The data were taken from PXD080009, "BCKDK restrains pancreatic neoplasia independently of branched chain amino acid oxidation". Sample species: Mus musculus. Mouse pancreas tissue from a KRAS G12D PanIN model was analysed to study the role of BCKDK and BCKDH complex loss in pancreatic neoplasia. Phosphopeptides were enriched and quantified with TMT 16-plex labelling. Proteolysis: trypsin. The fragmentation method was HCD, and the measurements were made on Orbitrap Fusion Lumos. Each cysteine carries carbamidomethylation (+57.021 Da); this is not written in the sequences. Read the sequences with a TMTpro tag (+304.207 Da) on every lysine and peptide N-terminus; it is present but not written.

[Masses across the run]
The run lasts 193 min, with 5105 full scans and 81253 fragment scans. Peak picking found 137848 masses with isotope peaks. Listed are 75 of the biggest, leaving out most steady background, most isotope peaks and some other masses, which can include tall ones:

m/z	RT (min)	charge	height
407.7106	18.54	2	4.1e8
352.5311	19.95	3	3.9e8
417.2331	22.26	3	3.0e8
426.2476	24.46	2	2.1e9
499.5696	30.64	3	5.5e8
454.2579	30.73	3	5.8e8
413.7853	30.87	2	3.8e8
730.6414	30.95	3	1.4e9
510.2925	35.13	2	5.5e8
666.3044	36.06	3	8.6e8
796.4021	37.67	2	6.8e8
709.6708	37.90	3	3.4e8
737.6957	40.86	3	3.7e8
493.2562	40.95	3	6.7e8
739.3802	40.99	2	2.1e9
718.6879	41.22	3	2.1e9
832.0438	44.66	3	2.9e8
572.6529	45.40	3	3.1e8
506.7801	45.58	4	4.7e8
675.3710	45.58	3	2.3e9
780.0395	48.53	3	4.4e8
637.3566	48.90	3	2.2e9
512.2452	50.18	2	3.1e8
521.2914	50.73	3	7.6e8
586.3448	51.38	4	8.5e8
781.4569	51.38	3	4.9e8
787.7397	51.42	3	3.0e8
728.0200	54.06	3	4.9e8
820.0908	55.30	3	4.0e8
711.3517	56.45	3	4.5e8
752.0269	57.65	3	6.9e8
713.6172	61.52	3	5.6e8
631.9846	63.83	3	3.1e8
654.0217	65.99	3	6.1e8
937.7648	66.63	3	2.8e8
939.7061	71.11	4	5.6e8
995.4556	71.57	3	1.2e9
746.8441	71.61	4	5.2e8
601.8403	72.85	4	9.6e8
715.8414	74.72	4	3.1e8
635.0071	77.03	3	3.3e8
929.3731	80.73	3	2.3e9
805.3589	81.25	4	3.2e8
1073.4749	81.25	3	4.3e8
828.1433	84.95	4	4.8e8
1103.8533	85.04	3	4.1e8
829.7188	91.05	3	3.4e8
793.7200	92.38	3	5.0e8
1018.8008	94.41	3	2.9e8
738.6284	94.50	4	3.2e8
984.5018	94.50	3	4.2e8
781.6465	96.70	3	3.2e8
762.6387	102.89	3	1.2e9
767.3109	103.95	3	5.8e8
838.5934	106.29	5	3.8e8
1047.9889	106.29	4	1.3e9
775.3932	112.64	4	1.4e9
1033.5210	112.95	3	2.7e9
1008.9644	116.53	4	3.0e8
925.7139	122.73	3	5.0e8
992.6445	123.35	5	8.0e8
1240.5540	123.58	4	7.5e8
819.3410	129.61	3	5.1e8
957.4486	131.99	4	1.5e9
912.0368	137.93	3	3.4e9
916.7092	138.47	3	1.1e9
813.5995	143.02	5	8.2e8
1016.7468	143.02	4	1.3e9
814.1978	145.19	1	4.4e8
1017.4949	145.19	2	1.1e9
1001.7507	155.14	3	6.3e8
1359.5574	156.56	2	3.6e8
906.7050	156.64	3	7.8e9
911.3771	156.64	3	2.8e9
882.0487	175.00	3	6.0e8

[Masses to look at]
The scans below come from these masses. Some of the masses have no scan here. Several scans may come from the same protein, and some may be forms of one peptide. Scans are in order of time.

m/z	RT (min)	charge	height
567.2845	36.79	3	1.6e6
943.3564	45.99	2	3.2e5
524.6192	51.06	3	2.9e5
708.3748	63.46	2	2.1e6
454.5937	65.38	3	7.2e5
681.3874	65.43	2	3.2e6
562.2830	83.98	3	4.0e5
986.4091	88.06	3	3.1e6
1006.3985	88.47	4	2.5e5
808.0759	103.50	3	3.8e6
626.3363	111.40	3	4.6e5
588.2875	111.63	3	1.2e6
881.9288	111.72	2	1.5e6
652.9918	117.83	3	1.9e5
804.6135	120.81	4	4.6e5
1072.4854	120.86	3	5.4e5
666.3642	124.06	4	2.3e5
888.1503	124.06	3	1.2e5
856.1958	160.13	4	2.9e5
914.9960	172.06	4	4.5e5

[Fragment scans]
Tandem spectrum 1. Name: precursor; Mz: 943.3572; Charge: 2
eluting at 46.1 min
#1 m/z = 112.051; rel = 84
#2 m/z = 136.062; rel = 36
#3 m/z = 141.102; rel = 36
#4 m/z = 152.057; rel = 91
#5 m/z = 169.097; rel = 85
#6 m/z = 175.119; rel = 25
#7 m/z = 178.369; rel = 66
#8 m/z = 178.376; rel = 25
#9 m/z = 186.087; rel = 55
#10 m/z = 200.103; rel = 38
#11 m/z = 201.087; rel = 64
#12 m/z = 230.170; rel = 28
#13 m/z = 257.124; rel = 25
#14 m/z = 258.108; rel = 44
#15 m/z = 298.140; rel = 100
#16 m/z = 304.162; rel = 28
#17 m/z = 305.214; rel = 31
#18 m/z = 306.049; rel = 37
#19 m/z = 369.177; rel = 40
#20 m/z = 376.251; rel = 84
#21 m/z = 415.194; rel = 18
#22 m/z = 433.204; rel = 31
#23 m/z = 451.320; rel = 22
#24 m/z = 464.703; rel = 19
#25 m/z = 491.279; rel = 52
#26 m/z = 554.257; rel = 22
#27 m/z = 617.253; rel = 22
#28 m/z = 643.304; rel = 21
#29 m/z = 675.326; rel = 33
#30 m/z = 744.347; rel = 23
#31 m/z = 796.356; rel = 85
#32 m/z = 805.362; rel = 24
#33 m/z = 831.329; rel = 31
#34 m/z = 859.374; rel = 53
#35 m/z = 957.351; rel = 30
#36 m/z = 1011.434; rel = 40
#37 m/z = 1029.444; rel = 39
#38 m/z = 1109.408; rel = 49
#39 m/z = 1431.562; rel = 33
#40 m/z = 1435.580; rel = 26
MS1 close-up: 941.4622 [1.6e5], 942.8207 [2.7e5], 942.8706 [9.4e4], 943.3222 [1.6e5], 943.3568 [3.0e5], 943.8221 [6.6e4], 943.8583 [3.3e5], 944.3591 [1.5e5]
Marked peaks: 643.304 y7+, 376.251 b1+ +A, 491.279 b2+ +D, 200.103 y2-H2O+, 201.087 y2-NH3+, 257.124 y3-H2O+, 258.108 y3-NH3+, 675.326 b4-H3PO4+, 957.351 b6-H2O+, 305.214 cleaved tag
ID: ADS[+79.9663]DSDST[+79.9663]PAEAGQA
Conf.: very weak, 25%
Other possibilities: ADS[+79.9663]DS[+79.9663]DSTPAEAGQA (very weak, 25%); ADS[+79.9663]DSDS[+79.9663]TPAEAGQA (very weak, 20%); ADSDS[+79.9663]DST[+79.9663]PAEAGQA (very weak, 5%)
Same sequence; the site is what is uncertain.
From: Zinc fingers and homeoboxes protein 2 (Zhx2, Q8C0C0), if the peptide is right

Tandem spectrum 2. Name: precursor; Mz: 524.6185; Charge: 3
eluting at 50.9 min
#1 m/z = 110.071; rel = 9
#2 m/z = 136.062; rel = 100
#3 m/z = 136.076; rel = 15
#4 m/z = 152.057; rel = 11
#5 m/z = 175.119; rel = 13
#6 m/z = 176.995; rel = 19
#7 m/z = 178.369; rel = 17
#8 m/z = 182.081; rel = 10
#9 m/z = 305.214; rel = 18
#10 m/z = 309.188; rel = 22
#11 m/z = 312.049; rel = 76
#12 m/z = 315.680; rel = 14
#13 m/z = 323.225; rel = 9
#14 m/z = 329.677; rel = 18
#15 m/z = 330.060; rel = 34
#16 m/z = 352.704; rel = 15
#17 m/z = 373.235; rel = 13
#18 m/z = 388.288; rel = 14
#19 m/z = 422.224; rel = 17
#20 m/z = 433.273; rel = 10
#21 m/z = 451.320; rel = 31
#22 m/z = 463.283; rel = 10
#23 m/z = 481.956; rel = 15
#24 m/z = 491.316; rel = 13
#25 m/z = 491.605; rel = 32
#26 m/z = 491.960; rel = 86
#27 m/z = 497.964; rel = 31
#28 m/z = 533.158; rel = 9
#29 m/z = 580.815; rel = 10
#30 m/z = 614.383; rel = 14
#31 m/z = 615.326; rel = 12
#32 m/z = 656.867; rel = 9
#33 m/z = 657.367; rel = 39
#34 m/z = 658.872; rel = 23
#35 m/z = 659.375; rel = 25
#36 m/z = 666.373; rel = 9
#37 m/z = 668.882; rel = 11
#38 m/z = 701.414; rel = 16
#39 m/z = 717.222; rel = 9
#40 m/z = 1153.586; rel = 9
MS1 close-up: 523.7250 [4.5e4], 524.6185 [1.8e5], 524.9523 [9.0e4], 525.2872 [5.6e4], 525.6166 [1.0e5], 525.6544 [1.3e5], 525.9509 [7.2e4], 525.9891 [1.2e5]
Marked peaks: 451.320 y1+ +K, 614.383 y2+ +Y, 701.414 y3+ +S, 309.188 b3-H3PO4++, 491.960 parent-H3PO4+++, 136.076 imm. Y, 305.214 cleaved tag
ID: RSS[+79.9663]GVSYK
Conf.: moderate, 65%
Other possibilities: RS[+79.9663]SGVSYK (very weak, 35%)
Same sequence; the site is what is uncertain.
From: Cation-independent mannose-6-phosphate receptor (Igf2r, Q07113)

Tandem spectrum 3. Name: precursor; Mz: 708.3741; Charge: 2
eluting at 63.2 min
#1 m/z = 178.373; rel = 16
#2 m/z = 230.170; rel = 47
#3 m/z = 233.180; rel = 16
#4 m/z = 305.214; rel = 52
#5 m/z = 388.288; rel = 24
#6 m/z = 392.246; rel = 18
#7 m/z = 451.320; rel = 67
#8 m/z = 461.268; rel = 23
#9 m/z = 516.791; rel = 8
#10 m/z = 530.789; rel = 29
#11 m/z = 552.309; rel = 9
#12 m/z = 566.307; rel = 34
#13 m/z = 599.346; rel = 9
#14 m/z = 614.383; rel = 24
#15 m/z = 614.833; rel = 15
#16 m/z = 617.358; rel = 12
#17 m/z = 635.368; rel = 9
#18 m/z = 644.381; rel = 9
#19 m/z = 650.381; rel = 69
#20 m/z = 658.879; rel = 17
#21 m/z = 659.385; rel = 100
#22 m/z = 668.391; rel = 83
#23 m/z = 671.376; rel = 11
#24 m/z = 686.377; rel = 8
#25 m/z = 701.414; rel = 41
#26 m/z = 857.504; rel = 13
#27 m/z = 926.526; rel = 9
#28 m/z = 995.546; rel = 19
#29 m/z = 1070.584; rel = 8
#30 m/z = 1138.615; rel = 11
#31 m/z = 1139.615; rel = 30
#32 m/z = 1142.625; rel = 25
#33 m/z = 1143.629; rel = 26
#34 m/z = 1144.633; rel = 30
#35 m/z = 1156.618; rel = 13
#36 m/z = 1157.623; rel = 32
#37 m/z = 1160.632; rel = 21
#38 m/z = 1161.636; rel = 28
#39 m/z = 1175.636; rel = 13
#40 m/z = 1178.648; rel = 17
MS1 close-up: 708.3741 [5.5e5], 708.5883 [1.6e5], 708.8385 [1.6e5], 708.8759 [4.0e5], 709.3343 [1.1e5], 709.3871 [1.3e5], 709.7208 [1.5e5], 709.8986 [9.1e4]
Marked peaks: 451.320 y1+ +K, 614.383 y2+ +Y, 701.414 y3+ +S, 857.504 y5+ +GV, 392.246 b1+ +S, 926.526 y6-H3PO4+, 461.268 b2-H3PO4+, 617.358 b4-H3PO4+, 659.385 parent-H3PO4++, 305.214 cleaved tag
ID: SS[+79.9663]GVSYK
Conf.: very strong, 99%
Other possibilities: none close
From: Cation-independent mannose-6-phosphate receptor (Igf2r, Q07113)

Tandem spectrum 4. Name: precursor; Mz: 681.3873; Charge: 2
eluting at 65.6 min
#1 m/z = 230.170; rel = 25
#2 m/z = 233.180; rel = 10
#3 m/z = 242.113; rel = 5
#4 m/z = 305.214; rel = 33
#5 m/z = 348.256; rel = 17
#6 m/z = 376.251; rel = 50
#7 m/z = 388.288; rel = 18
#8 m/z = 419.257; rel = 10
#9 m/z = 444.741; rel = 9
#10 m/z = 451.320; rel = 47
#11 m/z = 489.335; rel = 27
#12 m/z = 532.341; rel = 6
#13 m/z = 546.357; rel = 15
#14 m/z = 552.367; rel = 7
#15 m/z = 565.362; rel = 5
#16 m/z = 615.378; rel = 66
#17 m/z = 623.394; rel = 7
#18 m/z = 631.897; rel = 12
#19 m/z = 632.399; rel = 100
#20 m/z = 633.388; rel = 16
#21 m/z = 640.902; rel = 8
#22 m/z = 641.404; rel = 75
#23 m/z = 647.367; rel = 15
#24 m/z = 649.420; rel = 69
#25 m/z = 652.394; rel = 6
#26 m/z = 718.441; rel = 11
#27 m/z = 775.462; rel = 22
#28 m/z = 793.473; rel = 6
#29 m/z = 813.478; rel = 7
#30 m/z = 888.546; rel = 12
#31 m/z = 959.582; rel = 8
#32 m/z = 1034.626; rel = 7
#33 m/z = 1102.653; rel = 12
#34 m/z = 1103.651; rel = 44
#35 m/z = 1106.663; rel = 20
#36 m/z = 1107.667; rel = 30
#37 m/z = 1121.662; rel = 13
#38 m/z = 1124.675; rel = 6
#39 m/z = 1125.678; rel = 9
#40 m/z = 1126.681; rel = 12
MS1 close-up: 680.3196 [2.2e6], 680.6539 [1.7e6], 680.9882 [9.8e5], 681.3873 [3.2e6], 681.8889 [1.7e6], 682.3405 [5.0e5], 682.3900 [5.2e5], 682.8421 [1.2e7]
Marked peaks: 451.320 y1+ +K, 552.367 y2+ +T, 649.420 y3+ +P, 376.251 b1+ +A, 489.335 b2+ +L, 546.357 b3+ +G, 718.441 y4-H3PO4+, 775.462 y5-H3PO4+, 888.546 y6-H3PO4+, 615.378 b4-H3PO4+, 813.478 b6-H3PO4+, 348.256 a1+, 632.399 parent-H3PO4++, 305.214 cleaved tag
ID: ALGS[+79.9663]PTK
Conf.: very strong, 99%
Other possibilities: none close
From: N-acetylneuraminate-9-phosphate synthase (Nans, Q99J77)

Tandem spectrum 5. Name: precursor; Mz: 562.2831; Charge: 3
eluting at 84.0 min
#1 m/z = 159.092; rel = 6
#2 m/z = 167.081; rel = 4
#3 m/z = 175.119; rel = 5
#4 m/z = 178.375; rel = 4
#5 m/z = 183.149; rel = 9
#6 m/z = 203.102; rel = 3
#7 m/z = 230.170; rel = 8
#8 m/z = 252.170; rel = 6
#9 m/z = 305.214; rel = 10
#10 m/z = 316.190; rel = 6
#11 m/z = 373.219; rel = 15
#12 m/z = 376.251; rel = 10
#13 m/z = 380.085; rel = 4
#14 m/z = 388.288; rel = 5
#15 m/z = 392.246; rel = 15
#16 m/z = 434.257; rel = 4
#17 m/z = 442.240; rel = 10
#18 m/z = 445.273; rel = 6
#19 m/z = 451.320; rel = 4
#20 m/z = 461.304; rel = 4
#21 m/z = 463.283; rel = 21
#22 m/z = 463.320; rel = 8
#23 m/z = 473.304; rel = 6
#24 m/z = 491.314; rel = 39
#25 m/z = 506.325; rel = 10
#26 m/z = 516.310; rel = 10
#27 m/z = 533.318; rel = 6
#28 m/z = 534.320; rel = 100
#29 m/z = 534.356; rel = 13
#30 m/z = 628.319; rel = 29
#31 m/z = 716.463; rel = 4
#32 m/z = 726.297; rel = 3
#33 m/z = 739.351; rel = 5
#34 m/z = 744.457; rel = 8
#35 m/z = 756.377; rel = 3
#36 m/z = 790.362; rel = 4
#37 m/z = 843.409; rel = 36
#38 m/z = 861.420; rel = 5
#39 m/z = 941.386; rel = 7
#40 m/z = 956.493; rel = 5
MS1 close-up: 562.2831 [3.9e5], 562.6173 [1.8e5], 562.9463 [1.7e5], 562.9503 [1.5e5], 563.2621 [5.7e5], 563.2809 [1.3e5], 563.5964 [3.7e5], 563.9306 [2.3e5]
Marked peaks: 175.119 y1+ +R, 373.219 y3+ +PT, 726.297 y5+ +WS[+79.9663], 941.386 y7+ +SQ, 376.251 b1+ +A, 463.283 b2+ +S, 534.320 b3+ +A, 744.457 b5+ +PI, 442.240 y4-H3PO4+, 628.319 y5-H3PO4+, 756.377 y6-H3PO4+, 843.409 y7-H3PO4+, 956.493 y8-H3PO4+, 445.273 b2-H2O+, 516.310 b3-H2O+, 506.325 a3+, 716.463 a5+, 159.092 imm. W, 305.214 cleaved tag
ID: ASAPISQWS[+79.9663]PTR
Conf.: very strong, 99%
Other possibilities: none close
From: Myc target protein 1 (Myct1, Q8R411)

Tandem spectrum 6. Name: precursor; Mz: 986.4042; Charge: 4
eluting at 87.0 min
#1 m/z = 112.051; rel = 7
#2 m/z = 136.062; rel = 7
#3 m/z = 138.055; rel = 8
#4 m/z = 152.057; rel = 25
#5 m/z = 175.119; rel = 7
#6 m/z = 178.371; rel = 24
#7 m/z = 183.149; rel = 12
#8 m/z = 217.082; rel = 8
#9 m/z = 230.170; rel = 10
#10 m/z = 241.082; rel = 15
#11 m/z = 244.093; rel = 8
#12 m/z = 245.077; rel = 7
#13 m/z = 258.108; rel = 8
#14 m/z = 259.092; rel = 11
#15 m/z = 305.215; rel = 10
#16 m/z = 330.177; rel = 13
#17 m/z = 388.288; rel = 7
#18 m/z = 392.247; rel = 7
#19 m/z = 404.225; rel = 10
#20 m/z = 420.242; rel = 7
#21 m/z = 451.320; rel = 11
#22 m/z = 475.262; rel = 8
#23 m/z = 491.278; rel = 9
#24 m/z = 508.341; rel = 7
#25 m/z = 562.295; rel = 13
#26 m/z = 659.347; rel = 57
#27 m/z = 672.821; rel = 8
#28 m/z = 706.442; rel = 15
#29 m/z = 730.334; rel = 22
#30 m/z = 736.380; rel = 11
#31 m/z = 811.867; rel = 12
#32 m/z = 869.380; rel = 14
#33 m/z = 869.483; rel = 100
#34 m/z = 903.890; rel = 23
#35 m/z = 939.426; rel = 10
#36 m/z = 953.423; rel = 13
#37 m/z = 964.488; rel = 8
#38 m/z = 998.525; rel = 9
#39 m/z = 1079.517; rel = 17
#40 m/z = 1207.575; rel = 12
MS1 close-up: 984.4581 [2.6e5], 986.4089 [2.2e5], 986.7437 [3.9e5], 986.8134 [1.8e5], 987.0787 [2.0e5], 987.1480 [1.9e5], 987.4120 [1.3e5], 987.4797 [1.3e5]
Marked peaks: 175.119 y1+ +R, 404.225 y4+ +GAT, 475.262 y5+ +A, 562.295 y6+ +S, 659.347 y7+ +P, 330.177 y7++, 869.483 y9+ +PL, 998.525 y10+ +E, 392.247 b1+ +S, 736.380 b4+ +QSE, 964.488 b6+ +LD, 1079.517 b7+ +D, 1207.575 b8+ +Q, 672.821 b9++ +H, 730.334 b10++ +D, 811.867 b11++ +Y, 869.380 b12++ +D, 903.890 b13-H3PO4++, 953.423 b14-H3PO4++, 217.082 internal SE, 244.093 internal DQ, 245.077 internal DE, 258.108 internal QE, 305.215 cleaved tag
ID: SQSELDDQHDYDS[+79.9663]VAS[+79.9663]DEDTDQEPLPSAGATR
Conf.: weak, 55%
Other possibilities: SQSELDDQHDYDS[+79.9663]VASDEDT[+79.9663]DQEPLPSAGATR (weak, 40%)
Same sequence; the site is what is uncertain.
From: ARF GTPase-activating protein GIT1 (Git1, Q68FF6)

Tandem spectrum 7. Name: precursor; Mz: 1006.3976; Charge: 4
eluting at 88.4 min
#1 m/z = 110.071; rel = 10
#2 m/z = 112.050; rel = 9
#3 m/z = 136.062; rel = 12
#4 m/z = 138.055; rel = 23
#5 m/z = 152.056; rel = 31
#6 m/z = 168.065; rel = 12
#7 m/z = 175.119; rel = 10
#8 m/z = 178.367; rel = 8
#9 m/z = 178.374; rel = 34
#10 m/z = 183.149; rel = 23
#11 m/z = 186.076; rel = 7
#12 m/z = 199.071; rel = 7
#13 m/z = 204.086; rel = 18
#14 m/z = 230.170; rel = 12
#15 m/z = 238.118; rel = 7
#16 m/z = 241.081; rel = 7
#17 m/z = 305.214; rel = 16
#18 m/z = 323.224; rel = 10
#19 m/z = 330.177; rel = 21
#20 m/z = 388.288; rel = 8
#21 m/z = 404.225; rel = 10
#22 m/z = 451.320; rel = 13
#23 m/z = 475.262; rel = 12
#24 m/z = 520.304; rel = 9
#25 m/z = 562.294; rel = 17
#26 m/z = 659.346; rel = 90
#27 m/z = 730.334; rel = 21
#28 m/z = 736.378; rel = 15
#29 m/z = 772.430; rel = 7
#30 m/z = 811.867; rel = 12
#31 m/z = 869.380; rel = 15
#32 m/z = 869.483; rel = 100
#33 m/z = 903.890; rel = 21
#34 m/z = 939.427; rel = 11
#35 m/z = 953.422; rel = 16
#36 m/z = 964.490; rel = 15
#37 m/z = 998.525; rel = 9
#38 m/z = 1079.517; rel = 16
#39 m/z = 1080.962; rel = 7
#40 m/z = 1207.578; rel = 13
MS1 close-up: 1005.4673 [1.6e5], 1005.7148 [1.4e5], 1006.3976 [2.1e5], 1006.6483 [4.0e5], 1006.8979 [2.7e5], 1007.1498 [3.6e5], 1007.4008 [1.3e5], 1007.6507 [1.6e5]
Marked peaks: 175.119 y1+ +R, 404.225 y4+ +GAT, 475.262 y5+ +A, 562.294 y6+ +S, 659.346 y7+ +P, 330.177 y7++, 772.430 y8+ +L, 869.483 y9+ +P, 998.525 y10+ +E, 520.304 b2+ +SQ, 736.378 b4+ +SE, 964.490 b6+ +LD, 1079.517 b7+ +D, 1207.578 b8+ +Q, 730.334 b10++ +HD, 811.867 b11++ +Y, 869.380 b12++ +D, 903.890 b13-H3PO4++, 953.422 b14-H3PO4++, 110.071 imm. H, 305.214 cleaved tag
ID: SQSELDDQHDYDS[+79.9663]VAS[+79.9663]DEDT[+79.9663]DQEPLPSAGATR
Conf.: strong, 95%
Other possibilities: none close
From: ARF GTPase-activating protein GIT1 (Git1, Q68FF6)

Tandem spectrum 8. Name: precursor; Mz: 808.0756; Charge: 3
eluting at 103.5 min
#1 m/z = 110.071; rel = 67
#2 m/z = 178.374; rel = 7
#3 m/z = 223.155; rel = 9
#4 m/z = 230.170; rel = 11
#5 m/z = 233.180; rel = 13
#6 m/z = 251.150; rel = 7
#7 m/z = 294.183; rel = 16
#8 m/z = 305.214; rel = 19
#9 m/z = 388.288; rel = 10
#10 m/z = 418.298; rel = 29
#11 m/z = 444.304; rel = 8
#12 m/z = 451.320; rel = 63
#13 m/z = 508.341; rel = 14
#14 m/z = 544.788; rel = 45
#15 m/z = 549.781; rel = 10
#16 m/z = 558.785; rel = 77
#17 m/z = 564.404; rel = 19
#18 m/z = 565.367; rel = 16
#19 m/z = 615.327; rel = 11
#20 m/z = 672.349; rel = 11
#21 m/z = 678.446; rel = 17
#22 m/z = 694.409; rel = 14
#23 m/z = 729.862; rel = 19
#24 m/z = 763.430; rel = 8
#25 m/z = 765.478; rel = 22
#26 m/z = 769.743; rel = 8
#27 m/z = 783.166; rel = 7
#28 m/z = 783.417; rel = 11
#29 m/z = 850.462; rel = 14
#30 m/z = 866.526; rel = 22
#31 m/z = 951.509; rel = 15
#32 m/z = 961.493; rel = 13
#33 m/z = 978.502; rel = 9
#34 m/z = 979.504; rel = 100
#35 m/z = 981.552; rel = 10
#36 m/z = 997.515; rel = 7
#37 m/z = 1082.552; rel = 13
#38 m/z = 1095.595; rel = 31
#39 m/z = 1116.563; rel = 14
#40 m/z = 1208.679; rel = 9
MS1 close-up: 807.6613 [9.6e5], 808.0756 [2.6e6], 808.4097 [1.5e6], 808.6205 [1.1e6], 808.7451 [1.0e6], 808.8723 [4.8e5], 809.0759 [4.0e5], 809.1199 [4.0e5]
Marked peaks: 451.320 y1+ +K, 564.404 y2+ +L, 678.446 y3+ +N, 765.478 y4+ +S, 866.526 y5+ +T, 981.552 y6+ +D, 1095.595 y7+ +N, 1208.679 y8+ +I, 418.298 b1+ +L, 565.367 b2+ +F, 694.409 b3+ +E, 763.430 b4-H3PO4+, 850.462 b5-H3PO4+, 979.504 b6-H3PO4+, 1116.563 b7-H3PO4+, 558.785 b7-H3PO4++, 615.327 b8-H3PO4++, 672.349 b9-H3PO4++, 729.862 b10-H3PO4++, 223.155 internal HI-CO, 251.150 internal HI, 110.071 imm. H, 305.214 cleaved tag
ID: LFES[+79.9663]SEHINDTSNLK
Conf.: weak, 55%
Other possibilities: LFESS[+79.9663]EHINDTSNLK (weak, 45%)
Same sequence; the site is what is uncertain.
From: Protein EVI2B (Evi2b, Q8VD58)

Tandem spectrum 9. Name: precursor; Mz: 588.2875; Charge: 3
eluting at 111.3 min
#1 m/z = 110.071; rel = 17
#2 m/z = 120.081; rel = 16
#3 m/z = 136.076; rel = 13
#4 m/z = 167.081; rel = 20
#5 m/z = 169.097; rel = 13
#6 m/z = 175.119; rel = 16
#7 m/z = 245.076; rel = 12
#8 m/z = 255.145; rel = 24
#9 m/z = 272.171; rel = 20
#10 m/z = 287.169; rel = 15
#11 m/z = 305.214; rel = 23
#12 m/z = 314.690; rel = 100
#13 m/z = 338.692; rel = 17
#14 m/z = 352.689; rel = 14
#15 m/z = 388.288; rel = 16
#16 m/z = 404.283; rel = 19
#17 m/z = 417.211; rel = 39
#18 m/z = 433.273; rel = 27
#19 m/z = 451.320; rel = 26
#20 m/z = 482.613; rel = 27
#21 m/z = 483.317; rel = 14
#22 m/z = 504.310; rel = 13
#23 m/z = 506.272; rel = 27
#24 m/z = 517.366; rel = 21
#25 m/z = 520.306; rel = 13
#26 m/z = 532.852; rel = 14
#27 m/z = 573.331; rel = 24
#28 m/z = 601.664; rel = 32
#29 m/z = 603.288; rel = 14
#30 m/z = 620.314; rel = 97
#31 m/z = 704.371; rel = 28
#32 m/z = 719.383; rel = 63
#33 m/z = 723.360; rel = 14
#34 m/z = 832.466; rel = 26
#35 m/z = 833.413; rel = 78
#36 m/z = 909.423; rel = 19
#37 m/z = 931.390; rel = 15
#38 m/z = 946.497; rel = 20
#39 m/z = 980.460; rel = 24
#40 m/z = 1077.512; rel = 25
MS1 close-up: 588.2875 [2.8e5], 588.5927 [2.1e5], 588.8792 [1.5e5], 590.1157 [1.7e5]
Marked peaks: 175.119 y1+ +R, 272.171 y2+ +P, 506.272 y4+ +SF, 620.314 y5+ +N, 719.383 y6+ +V, 832.466 y7+ +L, 433.273 b1+ +Q, 504.310 b2+ +A, 931.390 b5+ +S[+79.9663]ME, 255.145 y2-NH3+, 603.288 y5-NH3+, 573.331 b3-H3PO4+, 704.371 b4-H3PO4+, 833.413 b5-H3PO4+, 946.497 b6-H3PO4+, 120.081 imm. F, 305.214 cleaved tag
ID: QAS[+79.9663]MELVNSFPR
Conf.: very strong, 99%
Other possibilities: none close
From: Myc target protein 1 (Myct1, Q8R411)

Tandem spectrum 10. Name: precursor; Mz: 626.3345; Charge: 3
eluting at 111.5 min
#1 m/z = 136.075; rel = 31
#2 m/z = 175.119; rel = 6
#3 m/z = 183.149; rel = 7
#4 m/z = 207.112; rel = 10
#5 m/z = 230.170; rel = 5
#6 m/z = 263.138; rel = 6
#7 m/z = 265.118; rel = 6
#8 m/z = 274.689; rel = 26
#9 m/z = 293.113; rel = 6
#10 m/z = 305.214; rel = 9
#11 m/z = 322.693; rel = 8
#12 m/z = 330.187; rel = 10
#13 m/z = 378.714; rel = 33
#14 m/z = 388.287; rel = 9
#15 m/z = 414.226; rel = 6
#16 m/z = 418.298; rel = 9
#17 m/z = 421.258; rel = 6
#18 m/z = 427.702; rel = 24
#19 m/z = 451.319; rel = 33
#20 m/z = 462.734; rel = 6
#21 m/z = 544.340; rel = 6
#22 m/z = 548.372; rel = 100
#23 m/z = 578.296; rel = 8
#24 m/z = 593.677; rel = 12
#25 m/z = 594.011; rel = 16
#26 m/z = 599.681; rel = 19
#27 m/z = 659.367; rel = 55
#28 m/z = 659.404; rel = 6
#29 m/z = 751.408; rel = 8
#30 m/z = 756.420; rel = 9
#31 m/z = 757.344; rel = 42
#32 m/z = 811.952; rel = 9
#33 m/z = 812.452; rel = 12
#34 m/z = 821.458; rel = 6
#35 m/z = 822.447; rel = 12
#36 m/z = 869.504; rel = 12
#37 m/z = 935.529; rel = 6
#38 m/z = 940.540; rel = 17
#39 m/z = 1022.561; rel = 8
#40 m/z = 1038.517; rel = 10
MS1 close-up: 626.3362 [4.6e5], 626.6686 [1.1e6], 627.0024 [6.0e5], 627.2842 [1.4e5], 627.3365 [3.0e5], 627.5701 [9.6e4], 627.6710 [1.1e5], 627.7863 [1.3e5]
Marked peaks: 175.119 y1+ +R, 751.408 y6+, 822.447 y7+ +A, 935.529 y8+ +L, 1022.561 y9+ +S, 322.693 b3-H3PO4++, 462.734 b5-H2O++, 593.677 parent-H3PO4+++, 305.214 cleaved tag, 594.011 parent-H3PO4+++ isotope
ID: RS[+79.9663]NLSLASLTFQR
Conf.: strong, 90%
Other possibilities: none close
From: Myc target protein 1 (Myct1, Q8R411)

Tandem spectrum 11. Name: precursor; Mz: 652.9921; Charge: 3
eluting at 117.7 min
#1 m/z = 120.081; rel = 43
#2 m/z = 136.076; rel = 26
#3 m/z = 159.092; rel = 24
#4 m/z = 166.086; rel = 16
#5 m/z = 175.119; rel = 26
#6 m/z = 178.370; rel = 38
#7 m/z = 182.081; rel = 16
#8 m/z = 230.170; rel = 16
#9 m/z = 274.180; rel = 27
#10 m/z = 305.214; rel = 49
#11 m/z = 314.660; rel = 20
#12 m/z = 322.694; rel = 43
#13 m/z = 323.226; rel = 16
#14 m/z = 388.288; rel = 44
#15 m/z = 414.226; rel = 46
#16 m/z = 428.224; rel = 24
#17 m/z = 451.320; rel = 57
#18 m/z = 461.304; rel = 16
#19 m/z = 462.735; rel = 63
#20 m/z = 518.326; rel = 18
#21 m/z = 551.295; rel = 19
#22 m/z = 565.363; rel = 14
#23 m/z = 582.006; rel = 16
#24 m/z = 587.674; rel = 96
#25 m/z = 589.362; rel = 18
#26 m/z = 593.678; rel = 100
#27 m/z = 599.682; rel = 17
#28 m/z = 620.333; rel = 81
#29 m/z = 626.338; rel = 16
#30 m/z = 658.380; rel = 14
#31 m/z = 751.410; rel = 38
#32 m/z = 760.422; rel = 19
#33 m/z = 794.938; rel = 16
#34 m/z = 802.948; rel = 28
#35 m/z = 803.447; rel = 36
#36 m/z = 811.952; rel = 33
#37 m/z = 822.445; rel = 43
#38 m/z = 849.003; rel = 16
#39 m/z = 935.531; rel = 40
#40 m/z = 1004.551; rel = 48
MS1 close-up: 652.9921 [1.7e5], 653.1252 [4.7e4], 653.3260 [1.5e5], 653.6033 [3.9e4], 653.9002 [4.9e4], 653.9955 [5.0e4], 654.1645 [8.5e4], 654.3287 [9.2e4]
Against scan 10, this peptide measures about 79.97 Da heavier. Shared peaks include scan 10's y1+, y6+, y7+ and y8+.
Marked peaks: 175.119 y1+ +R, 551.295 y4+ +TFQ, 751.410 y6+ +SL, 822.445 y7+ +A, 935.531 y8+ +L, 314.660 b2++ +RS[+79.9663], 428.224 b4++ +NL, 1004.551 y9-H3PO4+, 322.694 b3-H3PO4++, 462.735 b5-H3PO4++, 620.333 parent-H3PO4+++, 120.081 imm. F, 305.214 cleaved tag
ID: RS[+79.9663]NLS[+79.9663]LASLTFQR
Conf.: very strong, 99%
Other possibilities: none close
From: Myc target protein 1 (Myct1, Q8R411)

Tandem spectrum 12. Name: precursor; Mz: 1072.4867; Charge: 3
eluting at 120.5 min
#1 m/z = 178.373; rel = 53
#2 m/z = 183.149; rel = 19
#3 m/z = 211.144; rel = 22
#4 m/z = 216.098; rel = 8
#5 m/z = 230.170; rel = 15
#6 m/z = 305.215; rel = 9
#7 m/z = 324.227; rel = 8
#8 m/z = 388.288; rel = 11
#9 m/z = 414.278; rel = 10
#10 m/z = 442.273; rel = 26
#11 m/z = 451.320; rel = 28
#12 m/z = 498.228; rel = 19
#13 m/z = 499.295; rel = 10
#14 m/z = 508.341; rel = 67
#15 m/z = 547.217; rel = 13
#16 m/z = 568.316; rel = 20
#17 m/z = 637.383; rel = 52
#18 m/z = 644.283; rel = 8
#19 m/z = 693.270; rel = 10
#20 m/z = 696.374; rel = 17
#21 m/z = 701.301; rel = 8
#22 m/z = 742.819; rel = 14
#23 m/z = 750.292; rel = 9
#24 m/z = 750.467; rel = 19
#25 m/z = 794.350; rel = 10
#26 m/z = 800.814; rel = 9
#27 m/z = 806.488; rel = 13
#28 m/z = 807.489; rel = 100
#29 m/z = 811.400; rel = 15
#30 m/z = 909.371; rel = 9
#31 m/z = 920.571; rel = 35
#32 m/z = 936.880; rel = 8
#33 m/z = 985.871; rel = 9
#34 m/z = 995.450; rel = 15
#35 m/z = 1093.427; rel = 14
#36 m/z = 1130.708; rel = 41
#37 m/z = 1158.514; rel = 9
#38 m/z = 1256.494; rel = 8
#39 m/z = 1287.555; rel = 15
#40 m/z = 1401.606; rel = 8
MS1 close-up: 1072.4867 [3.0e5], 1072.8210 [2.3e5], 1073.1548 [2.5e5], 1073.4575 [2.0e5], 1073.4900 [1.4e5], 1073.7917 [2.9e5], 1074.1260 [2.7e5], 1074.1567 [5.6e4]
Marked peaks: 451.320 y1+ +K, 508.341 y2+ +G, 637.383 y3+ +E, 750.467 y4+ +L, 807.489 y5+ +G, 920.571 y6+ +L, 1130.708 y8+ +PL, 442.273 b1+ +H, 499.295 b2+ +G, 794.350 b5+ +S[+79.9663]GA, 909.371 b6+ +D, 568.316 b3-H3PO4+, 696.374 b5-H3PO4+, 811.400 b6-H3PO4+, 1093.427 b8-H3PO4+, 547.217 b8-H3PO4++, 1256.494 b9-H3PO4+, 693.270 b10-H3PO4++, 750.292 b11-H3PO4++, 800.814 b12-H3PO4++, 414.278 a1+, 183.149 internal PL-CO, 211.144 internal PL, 216.098 internal NT, 324.227 internal PLL, 305.215 cleaved tag
ID: HGS[+79.9663]GADS[+79.9663]DYENTQSGDPLLGLEGK
Conf.: very strong, 99%
Other possibilities: none close
From: ARF GTPase-activating protein GIT1 (Git1, Q68FF6)

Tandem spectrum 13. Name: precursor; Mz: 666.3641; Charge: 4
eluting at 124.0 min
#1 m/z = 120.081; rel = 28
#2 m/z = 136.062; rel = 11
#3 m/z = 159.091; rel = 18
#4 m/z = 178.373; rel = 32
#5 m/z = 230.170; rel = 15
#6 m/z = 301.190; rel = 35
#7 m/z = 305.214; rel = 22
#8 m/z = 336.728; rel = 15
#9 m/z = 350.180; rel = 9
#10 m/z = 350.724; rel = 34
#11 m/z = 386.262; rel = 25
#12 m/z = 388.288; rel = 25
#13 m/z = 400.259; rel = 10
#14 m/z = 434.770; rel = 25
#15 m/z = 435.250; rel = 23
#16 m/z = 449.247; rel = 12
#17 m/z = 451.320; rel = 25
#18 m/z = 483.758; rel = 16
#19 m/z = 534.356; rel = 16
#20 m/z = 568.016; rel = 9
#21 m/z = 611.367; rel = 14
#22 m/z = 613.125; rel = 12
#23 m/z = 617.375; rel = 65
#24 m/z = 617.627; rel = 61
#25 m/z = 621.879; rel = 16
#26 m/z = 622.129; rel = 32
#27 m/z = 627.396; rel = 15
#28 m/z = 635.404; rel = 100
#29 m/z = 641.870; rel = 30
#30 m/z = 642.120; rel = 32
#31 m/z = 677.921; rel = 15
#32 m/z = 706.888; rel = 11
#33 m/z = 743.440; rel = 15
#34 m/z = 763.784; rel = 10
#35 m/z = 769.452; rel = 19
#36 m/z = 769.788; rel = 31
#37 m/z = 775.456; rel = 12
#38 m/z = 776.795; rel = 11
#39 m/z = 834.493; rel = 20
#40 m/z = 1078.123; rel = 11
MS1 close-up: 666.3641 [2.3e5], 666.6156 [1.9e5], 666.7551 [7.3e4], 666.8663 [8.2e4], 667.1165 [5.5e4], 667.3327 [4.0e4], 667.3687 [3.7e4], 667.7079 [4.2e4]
Marked peaks: 451.320 y1+ +K, 635.404 y3+ +PS, 534.356 y4++ +K, 627.396 y5++ +W, 677.921 y6++ +T, 743.440 y7++ +M, 350.180 b3++ +RAS[+79.9663], 449.247 b5++ +VV, 834.493 y9-H3PO4++, 301.190 b3-H3PO4++, 350.724 b4-H3PO4++, 400.259 b5-H3PO4++, 483.758 b6-H3PO4++, 641.870 parent-H3PO4++++, 159.091 imm. W, 305.214 cleaved tag, 642.120 parent-H3PO4++++ isotope
ID: RAS[+79.9663]VVS[+79.9663]LMTWKPSK
Conf.: very strong, 99%
Other possibilities: none close
From: Protein EVI2B (Evi2b, Q8VD58)

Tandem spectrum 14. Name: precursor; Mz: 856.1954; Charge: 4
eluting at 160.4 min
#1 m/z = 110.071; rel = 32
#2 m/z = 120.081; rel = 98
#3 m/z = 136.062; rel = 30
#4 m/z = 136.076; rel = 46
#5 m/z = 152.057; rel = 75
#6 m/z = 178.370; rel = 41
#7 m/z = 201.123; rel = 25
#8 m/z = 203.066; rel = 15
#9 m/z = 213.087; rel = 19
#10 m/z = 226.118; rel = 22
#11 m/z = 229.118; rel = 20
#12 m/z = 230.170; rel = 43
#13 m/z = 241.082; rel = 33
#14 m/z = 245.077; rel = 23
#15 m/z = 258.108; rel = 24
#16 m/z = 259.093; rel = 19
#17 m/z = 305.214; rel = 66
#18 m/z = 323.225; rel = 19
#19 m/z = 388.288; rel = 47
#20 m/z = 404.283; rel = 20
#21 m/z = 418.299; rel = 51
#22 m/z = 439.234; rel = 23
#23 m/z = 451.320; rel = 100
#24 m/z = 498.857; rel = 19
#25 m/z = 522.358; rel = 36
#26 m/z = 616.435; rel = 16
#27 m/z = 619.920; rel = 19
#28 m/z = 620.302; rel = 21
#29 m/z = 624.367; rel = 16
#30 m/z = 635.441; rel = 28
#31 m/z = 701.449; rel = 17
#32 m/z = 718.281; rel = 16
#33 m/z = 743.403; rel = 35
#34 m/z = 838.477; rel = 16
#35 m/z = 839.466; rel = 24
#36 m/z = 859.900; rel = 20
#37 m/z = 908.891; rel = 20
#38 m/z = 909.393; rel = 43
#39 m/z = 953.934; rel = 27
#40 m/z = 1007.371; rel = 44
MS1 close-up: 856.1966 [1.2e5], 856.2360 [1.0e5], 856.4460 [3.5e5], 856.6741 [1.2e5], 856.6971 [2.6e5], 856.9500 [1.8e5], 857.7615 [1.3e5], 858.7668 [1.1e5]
Marked peaks: 451.320 y1+ +K, 498.857 y3++ +LK, 619.920 y5++ +LE, 701.449 y6++ +Y, 718.281 b3+ +S[+79.9663]MD, 1007.371 b6+ +SSD, 620.302 b3-H3PO4+, 909.393 b6-H3PO4+, 136.076 imm. Y, 305.214 cleaved tag
ID: S[+79.9663]MDSSDLSDGAVTLQEYLELKK
Conf.: strong, 90%
Other possibilities: none close
From: ARF GTPase-activating protein GIT1 (Git1, Q68FF6)

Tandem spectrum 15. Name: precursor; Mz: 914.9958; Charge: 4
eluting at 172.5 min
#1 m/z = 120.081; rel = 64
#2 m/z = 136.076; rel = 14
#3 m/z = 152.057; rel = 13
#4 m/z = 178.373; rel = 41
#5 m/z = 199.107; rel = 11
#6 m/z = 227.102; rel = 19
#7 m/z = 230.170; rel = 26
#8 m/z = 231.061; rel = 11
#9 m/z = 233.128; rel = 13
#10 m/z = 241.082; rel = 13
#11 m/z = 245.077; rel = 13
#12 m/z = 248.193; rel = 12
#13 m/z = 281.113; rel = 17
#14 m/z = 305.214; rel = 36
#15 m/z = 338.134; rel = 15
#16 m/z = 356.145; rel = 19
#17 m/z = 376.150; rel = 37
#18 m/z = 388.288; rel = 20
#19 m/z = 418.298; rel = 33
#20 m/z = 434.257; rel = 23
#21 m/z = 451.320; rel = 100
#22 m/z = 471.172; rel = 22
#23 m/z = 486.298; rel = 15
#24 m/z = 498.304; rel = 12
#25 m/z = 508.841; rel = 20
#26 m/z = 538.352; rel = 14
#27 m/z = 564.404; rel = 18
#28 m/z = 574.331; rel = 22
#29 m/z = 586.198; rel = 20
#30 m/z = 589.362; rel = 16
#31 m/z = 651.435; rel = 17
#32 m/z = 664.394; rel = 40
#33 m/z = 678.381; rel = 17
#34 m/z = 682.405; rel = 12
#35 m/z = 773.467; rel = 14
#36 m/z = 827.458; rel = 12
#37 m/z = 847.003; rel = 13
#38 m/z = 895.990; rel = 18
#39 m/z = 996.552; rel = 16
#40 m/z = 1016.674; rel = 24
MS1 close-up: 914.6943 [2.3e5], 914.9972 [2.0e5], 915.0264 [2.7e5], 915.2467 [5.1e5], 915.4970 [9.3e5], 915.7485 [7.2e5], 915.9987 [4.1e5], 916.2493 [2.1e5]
Marked peaks: nothing assigned
ID: no reliable match

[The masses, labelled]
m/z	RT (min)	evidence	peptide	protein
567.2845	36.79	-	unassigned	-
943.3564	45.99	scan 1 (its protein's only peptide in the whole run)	ADS[+79.9663]DSDST[+79.9663]PAEAGQA (only a guess)	Zhx2, if the peptide is right (rests on one peptide)
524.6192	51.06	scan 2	RSS[+79.9663]GVSYK (site uncertain)	Igf2r
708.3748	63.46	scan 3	SS[+79.9663]GVSYK	Igf2r
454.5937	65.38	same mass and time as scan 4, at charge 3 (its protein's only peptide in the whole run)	ALGS[+79.9663]PTK	Nans (rests on one peptide)
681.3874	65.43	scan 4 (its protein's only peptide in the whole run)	ALGS[+79.9663]PTK	Nans (rests on one peptide)
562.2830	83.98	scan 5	ASAPISQWS[+79.9663]PTR	Myct1
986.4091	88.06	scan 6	SQSELDDQHDYDS[+79.9663]VAS[+79.9663]DEDTDQEPLPSAGATR (site uncertain)	Git1
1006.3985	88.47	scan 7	SQSELDDQHDYDS[+79.9663]VAS[+79.9663]DEDT[+79.9663]DQEPLPSAGATR	Git1
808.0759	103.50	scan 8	LFES[+79.9663]SEHINDTSNLK (site uncertain)	Evi2b
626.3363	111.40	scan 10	RS[+79.9663]NLSLASLTFQR	Myct1
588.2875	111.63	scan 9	QAS[+79.9663]MELVNSFPR	Myct1
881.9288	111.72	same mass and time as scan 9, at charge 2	QAS[+79.9663]MELVNSFPR	Myct1
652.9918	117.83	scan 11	RS[+79.9663]NLS[+79.9663]LASLTFQR	Myct1
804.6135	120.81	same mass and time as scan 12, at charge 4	HGS[+79.9663]GADS[+79.9663]DYENTQSGDPLLGLEGK	Git1
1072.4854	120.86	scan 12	HGS[+79.9663]GADS[+79.9663]DYENTQSGDPLLGLEGK	Git1
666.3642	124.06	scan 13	RAS[+79.9663]VVS[+79.9663]LMTWKPSK	Evi2b
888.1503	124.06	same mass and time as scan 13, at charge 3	RAS[+79.9663]VVS[+79.9663]LMTWKPSK	Evi2b
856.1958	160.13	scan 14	S[+79.9663]MDSSDLSDGAVTLQEYLELKK	Git1
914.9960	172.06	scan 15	unassigned	-

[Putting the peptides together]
- Scans 2 and 3: 2 peptides of Cation-independent mannose-6-phosphate receptor (Igf2r, Q07113). These scans cover residues 2335-2342 of its 2483 residues.
- Scans 5, 9, 10 and 11: 3 peptides of Myc target protein 1 (Myct1, Q8R411). These scans cover residues 51-62 and 86-110 of its 188 residues.
- Scans 6, 7, 12 and 14: 3 peptides of ARF GTPase-activating protein GIT1 (Git1, Q68FF6). These scans cover residues 382-413, 419-440 and 599-622 of its 770 residues.
- Scans 8 and 13: 2 peptides of Protein EVI2B (Evi2b, Q8VD58). These scans cover residues 267-280 and 292-306 of its 444 residues.